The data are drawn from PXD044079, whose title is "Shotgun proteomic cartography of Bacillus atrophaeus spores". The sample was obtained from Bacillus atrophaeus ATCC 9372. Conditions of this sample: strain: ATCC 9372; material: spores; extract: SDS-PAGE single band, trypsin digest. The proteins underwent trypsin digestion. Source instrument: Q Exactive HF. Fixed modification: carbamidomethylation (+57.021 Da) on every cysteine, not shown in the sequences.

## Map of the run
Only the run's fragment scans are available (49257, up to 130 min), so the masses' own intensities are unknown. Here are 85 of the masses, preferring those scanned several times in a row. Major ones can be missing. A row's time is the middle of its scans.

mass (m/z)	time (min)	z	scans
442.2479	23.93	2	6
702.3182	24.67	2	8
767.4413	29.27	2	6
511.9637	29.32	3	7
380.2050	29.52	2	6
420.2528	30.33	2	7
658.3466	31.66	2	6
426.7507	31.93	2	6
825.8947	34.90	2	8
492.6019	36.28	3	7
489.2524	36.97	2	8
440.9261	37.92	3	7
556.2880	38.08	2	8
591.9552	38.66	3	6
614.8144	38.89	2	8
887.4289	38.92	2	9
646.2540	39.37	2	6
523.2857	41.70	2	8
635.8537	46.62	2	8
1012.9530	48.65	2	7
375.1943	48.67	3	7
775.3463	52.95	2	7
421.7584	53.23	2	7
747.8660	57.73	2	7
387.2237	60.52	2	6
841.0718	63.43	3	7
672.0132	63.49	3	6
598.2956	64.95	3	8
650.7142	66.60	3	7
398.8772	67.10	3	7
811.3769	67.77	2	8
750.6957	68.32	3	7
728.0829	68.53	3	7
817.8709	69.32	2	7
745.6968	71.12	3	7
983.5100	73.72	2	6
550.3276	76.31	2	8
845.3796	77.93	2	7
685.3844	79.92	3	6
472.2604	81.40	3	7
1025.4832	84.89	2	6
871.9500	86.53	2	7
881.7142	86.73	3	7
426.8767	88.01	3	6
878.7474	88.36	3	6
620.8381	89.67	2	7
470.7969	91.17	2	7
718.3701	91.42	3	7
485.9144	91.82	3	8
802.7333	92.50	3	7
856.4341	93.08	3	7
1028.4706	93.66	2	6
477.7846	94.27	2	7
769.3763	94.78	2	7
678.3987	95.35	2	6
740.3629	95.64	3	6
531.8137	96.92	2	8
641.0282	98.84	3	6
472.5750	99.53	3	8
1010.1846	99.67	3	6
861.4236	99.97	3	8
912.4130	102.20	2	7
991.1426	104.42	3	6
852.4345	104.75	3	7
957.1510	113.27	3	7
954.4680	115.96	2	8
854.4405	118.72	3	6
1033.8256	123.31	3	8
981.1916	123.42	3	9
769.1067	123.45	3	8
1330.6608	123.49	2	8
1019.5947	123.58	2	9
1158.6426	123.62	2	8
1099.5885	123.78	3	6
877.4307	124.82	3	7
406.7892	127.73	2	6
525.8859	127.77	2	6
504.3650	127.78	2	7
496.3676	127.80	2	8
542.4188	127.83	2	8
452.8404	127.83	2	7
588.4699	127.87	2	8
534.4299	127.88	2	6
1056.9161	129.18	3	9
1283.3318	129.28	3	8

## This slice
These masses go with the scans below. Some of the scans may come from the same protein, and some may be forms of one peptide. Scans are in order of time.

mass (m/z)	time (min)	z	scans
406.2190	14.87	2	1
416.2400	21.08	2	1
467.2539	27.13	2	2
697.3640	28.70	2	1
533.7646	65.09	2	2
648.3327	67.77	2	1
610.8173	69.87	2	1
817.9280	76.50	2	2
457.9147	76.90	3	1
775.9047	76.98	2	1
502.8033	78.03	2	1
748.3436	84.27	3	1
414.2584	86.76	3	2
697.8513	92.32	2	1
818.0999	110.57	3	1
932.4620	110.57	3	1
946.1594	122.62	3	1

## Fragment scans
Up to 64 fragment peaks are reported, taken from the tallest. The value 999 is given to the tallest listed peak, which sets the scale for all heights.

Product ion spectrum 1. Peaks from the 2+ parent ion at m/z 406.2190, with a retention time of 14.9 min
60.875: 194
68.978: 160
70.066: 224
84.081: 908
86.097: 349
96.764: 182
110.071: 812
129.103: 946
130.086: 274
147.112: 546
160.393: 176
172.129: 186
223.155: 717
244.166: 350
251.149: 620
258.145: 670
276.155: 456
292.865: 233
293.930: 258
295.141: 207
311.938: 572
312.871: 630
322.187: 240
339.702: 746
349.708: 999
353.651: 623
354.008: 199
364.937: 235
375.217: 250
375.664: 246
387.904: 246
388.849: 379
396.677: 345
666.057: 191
Top hit: HLAVDEK
Match confidence: probable, 95%
Explained peaks:
60.875: 194 (none)
68.978: 160 (none)
70.066: 224 (none)
84.081: 908 (imm(K-NH3))
86.097: 349 (imm(L/I))
96.764: 182 (none)
110.071: 812 (imm(H))
129.103: 946 (y1-H2O)
130.086: 274 (y1-NH3)
147.112: 546 (y1)
160.393: 176 (none)
172.129: 186 (none)
223.155: 717 (a2)
244.166: 350 (none)
251.149: 620 (b2)
258.145: 670 (y2-H2O)
276.155: 456 (y2)
292.865: 233 (none)
293.930: 258 (none)
295.141: 207 (none)
311.938: 572 (none)
312.871: 630 (none)
322.187: 240 (b3)
339.702: 746 (none)
349.708: 999 (none)
353.651: 623 (none)
354.008: 199 (none)
364.937: 235 (none)
375.217: 250 (none)
375.664: 246 (none)
387.904: 246 (none)
388.849: 379 (none)
396.677: 345 (none)
666.057: 191 (none)

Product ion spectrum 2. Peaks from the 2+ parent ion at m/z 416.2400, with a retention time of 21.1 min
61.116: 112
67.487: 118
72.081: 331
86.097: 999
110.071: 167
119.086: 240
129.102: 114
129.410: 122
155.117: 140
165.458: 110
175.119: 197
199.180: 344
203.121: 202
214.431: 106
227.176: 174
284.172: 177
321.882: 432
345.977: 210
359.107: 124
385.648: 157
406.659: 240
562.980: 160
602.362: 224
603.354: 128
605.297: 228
Top hit: not identified

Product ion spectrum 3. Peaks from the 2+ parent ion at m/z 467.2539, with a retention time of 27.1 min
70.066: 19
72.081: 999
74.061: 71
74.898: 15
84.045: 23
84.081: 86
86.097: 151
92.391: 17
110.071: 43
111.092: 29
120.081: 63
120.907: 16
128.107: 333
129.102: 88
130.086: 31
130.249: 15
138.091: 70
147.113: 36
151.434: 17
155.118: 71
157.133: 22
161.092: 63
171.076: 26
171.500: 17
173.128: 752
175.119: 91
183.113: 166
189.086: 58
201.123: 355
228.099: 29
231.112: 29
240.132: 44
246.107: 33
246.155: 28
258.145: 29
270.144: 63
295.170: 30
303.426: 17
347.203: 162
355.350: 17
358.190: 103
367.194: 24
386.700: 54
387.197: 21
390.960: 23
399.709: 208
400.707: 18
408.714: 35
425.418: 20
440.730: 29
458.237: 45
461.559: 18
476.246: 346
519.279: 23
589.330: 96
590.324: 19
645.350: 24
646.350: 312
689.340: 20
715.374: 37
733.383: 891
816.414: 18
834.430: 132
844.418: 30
Top hit: VTSGLETAR
Match confidence: confident, 99%
Explained peaks:
70.066: 19 (none)
72.081: 999 (imm(V))
74.061: 71 (imm(T))
74.898: 15 (none)
84.045: 23 (imm(E-H2O))
84.081: 86 (none)
86.097: 151 (imm(L/I))
92.391: 17 (none)
110.071: 43 (none)
111.092: 29 (none)
120.081: 63 (none)
120.907: 16 (none)
128.107: 333 (none)
129.102: 88 (none)
130.086: 31 (none)
130.249: 15 (none)
138.091: 70 (none)
147.113: 36 (none)
151.434: 17 (none)
155.118: 71 (none)
157.133: 22 (none)
161.092: 63 (TS-CO internal)
171.076: 26 (TS-H2O internal)
171.500: 17 (none)
173.128: 752 (a2)
175.119: 91 (y1)
183.113: 166 (b2-H2O)
189.086: 58 (TS internal)
201.123: 355 (b2)
228.099: 29 (TSG-H2O internal)
231.112: 29 (none)
240.132: 44 (SGL-H2O internal)
246.107: 33 (TSG internal)
246.155: 28 (y2)
258.145: 29 (SGL internal)
270.144: 63 (b3-H2O)
295.170: 30 (y5^2+)
303.426: 17 (none)
347.203: 162 (y3)
355.350: 17 (none)
358.190: 103 (y7-H2O^2+)
367.194: 24 (y7^2+)
386.700: 54 (none)
387.197: 21 (none)
390.960: 23 (none)
399.709: 208 (none)
400.707: 18 (none)
408.714: 35 (y8-H2O^2+)
425.418: 20 (none)
440.730: 29 (none)
458.237: 45 (y4-H2O)
461.559: 18 (none)
476.246: 346 (y4)
519.279: 23 (none)
589.330: 96 (y5)
590.324: 19 (none)
645.350: 24 (none)
646.350: 312 (y6)
689.340: 20 (none)
715.374: 37 (y7-H2O)
733.383: 891 (y7)
816.414: 18 (y8-H2O)
834.430: 132 (y8)
844.418: 30 (none)

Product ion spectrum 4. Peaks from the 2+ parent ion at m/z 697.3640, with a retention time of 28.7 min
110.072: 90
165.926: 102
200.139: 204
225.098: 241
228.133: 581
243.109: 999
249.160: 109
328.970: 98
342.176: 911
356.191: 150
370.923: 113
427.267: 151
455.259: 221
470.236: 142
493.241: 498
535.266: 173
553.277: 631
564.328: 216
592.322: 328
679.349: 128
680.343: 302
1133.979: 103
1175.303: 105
Top hit: not identified

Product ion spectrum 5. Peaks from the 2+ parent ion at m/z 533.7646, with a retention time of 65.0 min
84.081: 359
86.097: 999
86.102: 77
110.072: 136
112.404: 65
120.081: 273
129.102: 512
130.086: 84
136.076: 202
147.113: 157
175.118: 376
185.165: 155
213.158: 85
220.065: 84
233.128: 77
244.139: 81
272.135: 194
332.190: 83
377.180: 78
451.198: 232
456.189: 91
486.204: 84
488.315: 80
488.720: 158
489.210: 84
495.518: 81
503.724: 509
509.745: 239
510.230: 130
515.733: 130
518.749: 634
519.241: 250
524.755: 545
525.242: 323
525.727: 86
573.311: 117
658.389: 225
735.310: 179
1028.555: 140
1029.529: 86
Top hit: no reliable match

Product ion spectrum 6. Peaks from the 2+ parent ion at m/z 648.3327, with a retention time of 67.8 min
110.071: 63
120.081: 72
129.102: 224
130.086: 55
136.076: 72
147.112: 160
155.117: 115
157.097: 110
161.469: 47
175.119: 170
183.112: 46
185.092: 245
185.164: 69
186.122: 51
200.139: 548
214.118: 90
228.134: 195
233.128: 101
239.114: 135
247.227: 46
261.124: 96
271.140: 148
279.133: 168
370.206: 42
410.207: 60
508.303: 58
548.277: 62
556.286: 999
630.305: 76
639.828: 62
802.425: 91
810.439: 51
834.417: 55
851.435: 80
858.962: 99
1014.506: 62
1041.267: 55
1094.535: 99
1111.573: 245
Top hit: unidentified

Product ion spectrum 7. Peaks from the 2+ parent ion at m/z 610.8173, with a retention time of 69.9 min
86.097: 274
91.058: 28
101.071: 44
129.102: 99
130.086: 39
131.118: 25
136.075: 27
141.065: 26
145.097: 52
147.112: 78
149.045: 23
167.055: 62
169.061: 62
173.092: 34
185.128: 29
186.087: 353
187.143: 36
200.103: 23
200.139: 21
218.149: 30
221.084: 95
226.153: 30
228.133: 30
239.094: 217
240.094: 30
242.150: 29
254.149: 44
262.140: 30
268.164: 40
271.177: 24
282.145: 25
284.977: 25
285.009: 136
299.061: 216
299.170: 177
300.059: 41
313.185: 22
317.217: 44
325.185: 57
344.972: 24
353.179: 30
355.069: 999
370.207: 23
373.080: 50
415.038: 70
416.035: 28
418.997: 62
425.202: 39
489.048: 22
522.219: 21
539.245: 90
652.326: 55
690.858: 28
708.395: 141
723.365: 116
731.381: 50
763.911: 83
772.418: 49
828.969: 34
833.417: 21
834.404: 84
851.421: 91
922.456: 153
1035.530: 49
Top hit: ANLAQALNYDK
Match confidence: confident, 99%
Explained peaks:
86.097: 274 (imm(L/I))
91.058: 28 (none)
101.071: 44 (imm(Q))
129.102: 99 (y1-H2O)
130.086: 39 (y1-NH3)
131.118: 25 (none)
136.075: 27 (imm(Y))
141.065: 26 (none)
145.097: 52 (none)
147.112: 78 (y1)
149.045: 23 (none)
167.055: 62 (none)
169.061: 62 (b2-NH3)
173.092: 34 (none)
185.128: 29 (none)
186.087: 353 (b2)
187.143: 36 (none)
200.103: 23 (none)
200.139: 21 (none)
218.149: 30 (none)
221.084: 95 (none)
226.153: 30 (none)
228.133: 30 (none)
239.094: 217 (none)
240.094: 30 (none)
242.150: 29 (none)
254.149: 44 (none)
262.140: 30 (y2)
268.164: 40 (none)
271.177: 24 (a3)
282.145: 25 (b3-NH3)
284.977: 25 (none)
285.009: 136 (none)
299.061: 216 (none)
299.170: 177 (b3)
300.059: 41 (none)
313.185: 22 (LAQ internal)
317.217: 44 (none)
325.185: 57 (none)
344.972: 24 (none)
353.179: 30 (b4-NH3)
355.069: 999 (none)
370.207: 23 (b4)
373.080: 50 (none)
415.038: 70 (none)
416.035: 28 (none)
418.997: 62 (none)
425.202: 39 (y3)
489.048: 22 (none)
522.219: 21 (y4-NH3)
539.245: 90 (y4)
652.326: 55 (y5)
690.858: 28 (none)
708.395: 141 (none)
723.365: 116 (y6)
731.381: 50 (none)
763.911: 83 (none)
772.418: 49 (none)
828.969: 34 (none)
833.417: 21 (y7-H2O)
834.404: 84 (y7-NH3)
851.421: 91 (y7)
922.456: 153 (y8)
1035.530: 49 (none)

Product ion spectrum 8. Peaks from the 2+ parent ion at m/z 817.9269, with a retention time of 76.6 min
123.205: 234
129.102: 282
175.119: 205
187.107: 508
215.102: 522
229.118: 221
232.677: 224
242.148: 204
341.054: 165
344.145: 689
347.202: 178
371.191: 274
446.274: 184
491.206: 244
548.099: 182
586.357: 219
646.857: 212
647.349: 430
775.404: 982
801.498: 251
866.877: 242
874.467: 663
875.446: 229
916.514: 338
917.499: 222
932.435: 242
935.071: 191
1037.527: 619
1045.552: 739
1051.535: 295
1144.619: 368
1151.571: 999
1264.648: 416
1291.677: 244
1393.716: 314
Top hit: AAVELNYVQSNVTAR
Match confidence: confident, 99%
Explained peaks:
123.205: 234 (none)
129.102: 282 (none)
175.119: 205 (y1)
187.107: 508 (none)
215.102: 522 (none)
229.118: 221 (VE internal)
232.677: 224 (none)
242.148: 204 (b3)
341.054: 165 (none)
344.145: 689 (none)
347.202: 178 (y3)
371.191: 274 (b4)
446.274: 184 (y4)
491.206: 244 (none)
548.099: 182 (none)
586.357: 219 (none)
646.857: 212 (none)
647.349: 430 (y6)
775.404: 982 (y7)
801.498: 251 (none)
866.877: 242 (none)
874.467: 663 (y8)
875.446: 229 (none)
916.514: 338 (none)
917.499: 222 (none)
932.435: 242 (none)
935.071: 191 (none)
1037.527: 619 (y9)
1045.552: 739 (none)
1051.535: 295 (none)
1144.619: 368 (none)
1151.571: 999 (y10)
1264.648: 416 (y11)
1291.677: 244 (none)
1393.716: 314 (y12)
Another precursor seems to contribute: DVEFVEDSKQGIIR, charge 2, m/z 817.92; its peaks: b2 215.102, b3 344.145, y8 916.514, y9 1045.552, y10 1144.619

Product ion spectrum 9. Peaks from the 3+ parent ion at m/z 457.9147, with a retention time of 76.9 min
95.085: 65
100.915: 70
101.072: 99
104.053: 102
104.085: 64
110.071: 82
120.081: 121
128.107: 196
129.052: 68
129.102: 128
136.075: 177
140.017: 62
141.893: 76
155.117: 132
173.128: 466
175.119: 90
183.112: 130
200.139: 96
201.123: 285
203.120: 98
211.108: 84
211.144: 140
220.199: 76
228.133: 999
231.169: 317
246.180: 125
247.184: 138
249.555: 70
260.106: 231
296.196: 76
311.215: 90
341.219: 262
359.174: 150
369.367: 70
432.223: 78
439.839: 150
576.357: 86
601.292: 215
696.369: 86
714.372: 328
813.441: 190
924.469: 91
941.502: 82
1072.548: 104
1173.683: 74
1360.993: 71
Top hit: VTVMQVLTEHSK
Match confidence: confident, 99%
Explained peaks:
95.085: 65 (none)
100.915: 70 (none)
101.072: 99 (imm(Q))
104.053: 102 (imm(M))
104.085: 64 (none)
110.071: 82 (imm(H))
120.081: 121 (none)
128.107: 196 (none)
129.052: 68 (none)
129.102: 128 (y1-H2O)
136.075: 177 (none)
140.017: 62 (none)
141.893: 76 (none)
155.117: 132 (none)
173.128: 466 (a2)
175.119: 90 (none)
183.112: 130 (b2-H2O)
200.139: 96 (none)
201.123: 285 (b2)
203.120: 98 (none)
211.108: 84 (none)
211.144: 140 (none)
220.199: 76 (none)
228.133: 999 (none)
231.169: 317 (none)
246.180: 125 (none)
247.184: 138 (none)
249.555: 70 (none)
260.106: 231 (none)
296.196: 76 (none)
311.215: 90 (none)
341.219: 262 (QVL internal)
359.174: 150 (VMQ internal)
369.367: 70 (none)
432.223: 78 (none)
439.839: 150 (none)
576.357: 86 (none)
601.292: 215 (y5)
696.369: 86 (y6-H2O)
714.372: 328 (y6)
813.441: 190 (y7)
924.469: 91 (y8-NH3)
941.502: 82 (y8)
1072.548: 104 (y9)
1173.683: 74 (none)
1360.993: 71 (none)

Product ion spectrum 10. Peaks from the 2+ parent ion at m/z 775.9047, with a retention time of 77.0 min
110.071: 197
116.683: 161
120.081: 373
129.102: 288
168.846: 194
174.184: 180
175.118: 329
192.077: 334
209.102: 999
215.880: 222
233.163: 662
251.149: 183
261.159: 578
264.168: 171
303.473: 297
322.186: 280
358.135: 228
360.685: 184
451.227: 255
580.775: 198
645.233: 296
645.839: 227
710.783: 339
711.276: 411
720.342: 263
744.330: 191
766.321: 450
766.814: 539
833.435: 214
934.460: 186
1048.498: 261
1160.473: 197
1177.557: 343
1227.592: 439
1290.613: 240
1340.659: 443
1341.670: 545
Top hit: FILENTLDACAKR
Match confidence: confident, 99%
Explained peaks:
110.071: 197 (none)
116.683: 161 (none)
120.081: 373 (imm(F))
129.102: 288 (none)
168.846: 194 (none)
174.184: 180 (none)
175.118: 329 (y1)
192.077: 334 (none)
209.102: 999 (none)
215.880: 222 (none)
233.163: 662 (a2)
251.149: 183 (none)
261.159: 578 (b2)
264.168: 171 (none)
303.473: 297 (none)
322.186: 280 (none)
358.135: 228 (none)
360.685: 184 (none)
451.227: 255 (none)
580.775: 198 (y10-NH3^2+)
645.233: 296 (none)
645.839: 227 (y11^2+)
710.783: 339 (none)
711.276: 411 (none)
720.342: 263 (y6)
744.330: 191 (none)
766.321: 450 (none)
766.814: 539 (none)
833.435: 214 (y7)
934.460: 186 (y8)
1048.498: 261 (none)
1160.473: 197 (none)
1177.557: 343 (b10)
1227.592: 439 (none)
1290.613: 240 (none)
1340.659: 443 (none)
1341.670: 545 (none)

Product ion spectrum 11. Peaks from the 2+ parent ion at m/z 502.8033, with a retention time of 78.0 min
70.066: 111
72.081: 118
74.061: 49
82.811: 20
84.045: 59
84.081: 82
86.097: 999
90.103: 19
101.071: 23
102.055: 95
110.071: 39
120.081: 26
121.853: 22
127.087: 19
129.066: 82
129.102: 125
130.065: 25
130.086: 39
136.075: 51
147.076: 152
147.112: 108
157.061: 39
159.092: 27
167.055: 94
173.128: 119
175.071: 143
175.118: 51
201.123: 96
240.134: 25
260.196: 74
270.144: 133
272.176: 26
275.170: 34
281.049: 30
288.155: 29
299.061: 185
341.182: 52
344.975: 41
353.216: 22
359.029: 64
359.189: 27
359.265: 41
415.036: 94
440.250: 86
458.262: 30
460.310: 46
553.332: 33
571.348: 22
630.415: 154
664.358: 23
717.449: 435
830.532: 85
Top hit: not identified

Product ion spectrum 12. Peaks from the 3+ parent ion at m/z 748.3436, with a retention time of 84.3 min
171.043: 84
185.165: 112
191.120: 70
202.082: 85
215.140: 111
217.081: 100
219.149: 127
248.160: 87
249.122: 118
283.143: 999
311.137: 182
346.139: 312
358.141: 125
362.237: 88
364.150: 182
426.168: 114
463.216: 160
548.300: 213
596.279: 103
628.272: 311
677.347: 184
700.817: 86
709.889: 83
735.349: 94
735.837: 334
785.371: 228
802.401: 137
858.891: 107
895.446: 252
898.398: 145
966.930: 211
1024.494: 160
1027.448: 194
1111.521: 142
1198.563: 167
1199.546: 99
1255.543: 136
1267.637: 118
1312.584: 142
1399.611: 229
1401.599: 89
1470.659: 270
Top hit: YFDTFVASNSSEFAEGESKK
Match confidence: confident, 99%
Explained peaks:
171.043: 84 (none)
185.165: 112 (none)
191.120: 70 (none)
202.082: 85 (SN internal)
215.140: 111 (none)
217.081: 100 (DT internal)
219.149: 127 (none)
248.160: 87 (none)
249.122: 118 (TF internal)
283.143: 999 (a2)
311.137: 182 (b2)
346.139: 312 (FDT-H2O internal)
358.141: 125 (none)
362.237: 88 (y3)
364.150: 182 (FDT internal)
426.168: 114 (b3)
463.216: 160 (DTFV internal)
548.300: 213 (y5)
596.279: 103 (none)
628.272: 311 (none)
677.347: 184 (y6)
700.817: 86 (none)
709.889: 83 (none)
735.349: 94 (none)
735.837: 334 (y14^2+)
785.371: 228 (y15^2+)
802.401: 137 (none)
858.891: 107 (y16^2+)
895.446: 252 (y8)
898.398: 145 (none)
966.930: 211 (y18^2+)
1024.494: 160 (y9)
1027.448: 194 (b9-H2O)
1111.521: 142 (y10)
1198.563: 167 (y11)
1199.546: 99 (none)
1255.543: 136 (none)
1267.637: 118 (none)
1312.584: 142 (y12)
1399.611: 229 (y13)
1401.599: 89 (none)
1470.659: 270 (y14)

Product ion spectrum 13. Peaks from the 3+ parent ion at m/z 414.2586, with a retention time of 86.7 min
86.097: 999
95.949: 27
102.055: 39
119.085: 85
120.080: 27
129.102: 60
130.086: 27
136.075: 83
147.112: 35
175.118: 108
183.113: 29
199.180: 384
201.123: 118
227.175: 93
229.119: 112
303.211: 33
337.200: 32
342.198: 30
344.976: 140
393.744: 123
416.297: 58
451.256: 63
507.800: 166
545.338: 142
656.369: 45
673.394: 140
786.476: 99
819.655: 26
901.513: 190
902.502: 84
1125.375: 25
Top hit: ILLDLQELKR
Match confidence: confident, 99%
Explained peaks:
86.097: 999 (imm(L/I))
95.949: 27 (none)
102.055: 39 (imm(E))
119.085: 85 (none)
120.080: 27 (none)
129.102: 60 (none)
130.086: 27 (none)
136.075: 83 (none)
147.112: 35 (none)
175.118: 108 (y1)
183.113: 29 (none)
199.180: 384 (a2)
201.123: 118 (LD-CO internal)
227.175: 93 (b2)
229.119: 112 (LD internal)
303.211: 33 (y2)
337.200: 32 (y5^2+)
342.198: 30 (LLD internal)
344.976: 140 (none)
393.744: 123 (y6^2+)
416.297: 58 (y3)
451.256: 63 (y7^2+)
507.800: 166 (y8^2+)
545.338: 142 (y4)
656.369: 45 (y5-NH3)
673.394: 140 (y5)
786.476: 99 (y6)
819.655: 26 (none)
901.513: 190 (y7)
902.502: 84 (none)
1125.375: 25 (none)

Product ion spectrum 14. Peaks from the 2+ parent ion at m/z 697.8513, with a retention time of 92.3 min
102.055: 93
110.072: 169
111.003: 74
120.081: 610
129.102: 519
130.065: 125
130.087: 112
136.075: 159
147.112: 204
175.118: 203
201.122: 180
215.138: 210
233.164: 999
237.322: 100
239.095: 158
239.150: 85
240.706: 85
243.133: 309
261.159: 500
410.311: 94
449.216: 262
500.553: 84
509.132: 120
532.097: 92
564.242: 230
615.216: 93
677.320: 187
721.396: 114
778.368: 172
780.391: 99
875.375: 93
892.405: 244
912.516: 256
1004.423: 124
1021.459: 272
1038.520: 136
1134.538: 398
Compared with scan 10, the neutral mass is about 156.11 Da lighter. Shared peaks include that scan's b2. Moved by the same mass: scan 10's y6 to 564.242 (y5 here), y7 to 677.320 (y6 here), y8 to 778.368 (y7 here).
Top hit: FILENTLDACAK
Match confidence: confident, 99%
Explained peaks:
102.055: 93 (imm(E))
110.072: 169 (none)
111.003: 74 (none)
120.081: 610 (imm(F))
129.102: 519 (y1-H2O)
130.065: 125 (none)
130.087: 112 (y1-NH3)
136.075: 159 (none)
147.112: 204 (y1)
175.118: 203 (none)
201.122: 180 (y2-NH3)
215.138: 210 (TL internal)
233.164: 999 (a2)
237.322: 100 (none)
239.095: 158 (none)
239.150: 85 (none)
240.706: 85 (none)
243.133: 309 (LE internal)
261.159: 500 (b2)
410.311: 94 (none)
449.216: 262 (y4)
500.553: 84 (none)
509.132: 120 (none)
532.097: 92 (none)
564.242: 230 (y5)
615.216: 93 (none)
677.320: 187 (y6)
721.396: 114 (none)
778.368: 172 (y7)
780.391: 99 (none)
875.375: 93 (y8-NH3)
892.405: 244 (y8)
912.516: 256 (none)
1004.423: 124 (y9-NH3)
1021.459: 272 (y9)
1038.520: 136 (none)
1134.538: 398 (y10)

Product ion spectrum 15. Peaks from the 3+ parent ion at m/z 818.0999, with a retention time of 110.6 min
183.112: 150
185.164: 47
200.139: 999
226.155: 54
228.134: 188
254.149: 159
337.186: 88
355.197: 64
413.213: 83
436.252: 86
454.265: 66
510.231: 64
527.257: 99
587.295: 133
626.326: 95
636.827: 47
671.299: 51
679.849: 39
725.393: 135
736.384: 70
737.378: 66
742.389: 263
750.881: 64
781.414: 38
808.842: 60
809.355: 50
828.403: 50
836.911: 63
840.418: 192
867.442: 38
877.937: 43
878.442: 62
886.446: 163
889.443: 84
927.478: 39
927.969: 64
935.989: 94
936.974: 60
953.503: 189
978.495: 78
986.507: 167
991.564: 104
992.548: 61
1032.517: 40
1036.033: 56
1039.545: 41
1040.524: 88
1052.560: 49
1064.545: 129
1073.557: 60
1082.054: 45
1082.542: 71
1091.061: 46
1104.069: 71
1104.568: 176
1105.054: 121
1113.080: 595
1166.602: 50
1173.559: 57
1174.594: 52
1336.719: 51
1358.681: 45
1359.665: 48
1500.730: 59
Top hit: unidentified

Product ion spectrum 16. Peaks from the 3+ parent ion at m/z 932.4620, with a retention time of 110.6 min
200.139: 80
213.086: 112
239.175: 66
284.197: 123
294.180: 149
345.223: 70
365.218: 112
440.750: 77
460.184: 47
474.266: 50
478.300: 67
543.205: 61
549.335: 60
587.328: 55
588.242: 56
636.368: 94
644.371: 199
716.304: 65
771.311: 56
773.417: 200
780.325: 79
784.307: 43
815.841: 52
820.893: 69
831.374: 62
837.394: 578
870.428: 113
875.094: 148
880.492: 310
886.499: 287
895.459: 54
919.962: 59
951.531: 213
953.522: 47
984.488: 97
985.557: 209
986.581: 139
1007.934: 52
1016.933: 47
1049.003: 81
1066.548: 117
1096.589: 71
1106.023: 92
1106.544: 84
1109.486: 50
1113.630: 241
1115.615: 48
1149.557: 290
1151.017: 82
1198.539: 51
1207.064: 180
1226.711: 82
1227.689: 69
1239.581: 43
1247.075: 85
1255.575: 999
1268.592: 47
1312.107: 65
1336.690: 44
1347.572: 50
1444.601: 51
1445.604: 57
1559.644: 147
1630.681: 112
Top hit: unknown
Seems to contain ions of: GILPDSNEEVVRESSDDAPFSALAFK, charge 3, m/z 931.79; its peaks: b3 284.197, y2 294.180, y3 365.218, y4 478.300, y6 636.368, y8 880.492, y9 951.531

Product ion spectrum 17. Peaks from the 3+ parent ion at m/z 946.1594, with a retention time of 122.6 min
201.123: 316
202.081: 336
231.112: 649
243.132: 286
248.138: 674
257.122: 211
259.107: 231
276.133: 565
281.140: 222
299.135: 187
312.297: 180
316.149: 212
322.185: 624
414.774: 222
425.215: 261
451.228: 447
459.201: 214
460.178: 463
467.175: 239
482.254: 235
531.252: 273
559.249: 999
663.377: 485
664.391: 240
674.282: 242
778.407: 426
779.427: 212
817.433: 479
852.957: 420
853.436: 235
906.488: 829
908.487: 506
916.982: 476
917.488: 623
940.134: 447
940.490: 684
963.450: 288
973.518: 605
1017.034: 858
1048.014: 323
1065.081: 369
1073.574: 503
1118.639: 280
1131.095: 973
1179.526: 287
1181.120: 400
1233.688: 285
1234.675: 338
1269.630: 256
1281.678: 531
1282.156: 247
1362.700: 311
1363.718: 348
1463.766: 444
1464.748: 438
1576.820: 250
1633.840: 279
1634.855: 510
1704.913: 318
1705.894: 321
Top hit: QFSNVDLSIQAGLTEDLVKDVIEFR
Match confidence: confident, 99%
Explained peaks:
201.123: 316 (LS internal)
202.081: 336 (SN internal)
231.112: 649 (none)
243.132: 286 (IE internal)
248.138: 674 (a2)
257.122: 211 (QAG internal)
259.107: 231 (b2-NH3)
276.133: 565 (b2)
281.140: 222 (none)
299.135: 187 (none)
312.297: 180 (none)
316.149: 212 (DLS internal)
322.185: 624 (y2)
414.774: 222 (none)
425.215: 261 (none)
451.228: 447 (y3)
459.201: 214 (b4-H2O)
460.178: 463 (b4-NH3)
467.175: 239 (none)
482.254: 235 (none)
531.252: 273 (none)
559.249: 999 (b5-NH3)
663.377: 485 (y5)
664.391: 240 (none)
674.282: 242 (b6-NH3)
778.407: 426 (y6)
779.427: 212 (none)
817.433: 479 (y14^2+)
852.957: 420 (y15^2+)
853.436: 235 (none)
906.488: 829 (y7)
908.487: 506 (y16-NH3^2+)
916.982: 476 (y16^2+)
917.488: 623 (y16^2+ iso1)
940.134: 447 (prec-H2O^3+)
940.490: 684 (prec-NH3^3+)
963.450: 288 (none)
973.518: 605 (y17^2+)
1017.034: 858 (y18^2+)
1048.014: 323 (none)
1065.081: 369 (y19-NH3^2+)
1073.574: 503 (y19^2+)
1118.639: 280 (y9)
1131.095: 973 (y20^2+)
1179.526: 287 (none)
1181.120: 400 (none)
1233.688: 285 (y10)
1234.675: 338 (none)
1269.630: 256 (none)
1281.678: 531 (none)
1282.156: 247 (none)
1362.700: 311 (y11)
1363.718: 348 (none)
1463.766: 444 (y12)
1464.748: 438 (none)
1576.820: 250 (y13)
1633.840: 279 (y14)
1634.855: 510 (y14 iso1)
1704.913: 318 (y15)
1705.894: 321 (none)

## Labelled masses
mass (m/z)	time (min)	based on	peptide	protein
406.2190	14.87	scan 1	HLAVDEK	LysR family transcriptional regulator (A0ABM5LZW3)
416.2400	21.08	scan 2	no label	-
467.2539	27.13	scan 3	VTSGLETAR	Peptidyl-prolyl cis-trans isomerase (A0ABM5LY82)
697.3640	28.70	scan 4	no label	-
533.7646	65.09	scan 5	no label	-
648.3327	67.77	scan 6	no label	-
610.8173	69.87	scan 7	ANLAQALNYDK	Component of the piezosome (Stressosome) (A0ABM5LVA5)
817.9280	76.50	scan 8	AAVELNYVQSNVTAR	LysR family transcriptional regulator (A0ABM5LZW3)
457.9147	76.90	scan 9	VTVMQVLTEHSK	YlqD (A0ABM5LWG3)
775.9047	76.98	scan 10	FILENTLDACAKR	Component of the piezosome (Stressosome) (A0ABM5LVA5)
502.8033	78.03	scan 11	no label	-
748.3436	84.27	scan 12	YFDTFVASNSSEFAEGESKK	Component of the piezosome (Stressosome) (A0ABM5LVA5)
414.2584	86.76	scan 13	ILLDLQELKR	LysR family transcriptional regulator (A0ABM5LZW3)
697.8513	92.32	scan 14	FILENTLDACAK	Component of the piezosome (Stressosome) (A0ABM5LVA5)
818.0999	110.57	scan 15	no label	-
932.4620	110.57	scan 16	no label	-
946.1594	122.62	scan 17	QFSNVDLSIQAGLTEDLVKDVIEFR	LysR family transcriptional regulator (A0ABM5LZW3)

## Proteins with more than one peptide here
- Scans 1, 8, 13 and 17: 4 peptides of LysR family transcriptional regulator (BATR1942_12635, A0ABM5LZW3). These scans cover residues 21-35, 71-80, 113-137 and 237-243 of its 293 residues.
- Scans 7, 10, 12 and 14: 4 peptides of Component of the piezosome (Stressosome) (BATR1942_04320, A0ABM5LVA5). These scans cover residues 107-126, 191-203 and 267-277 of its 277 residues.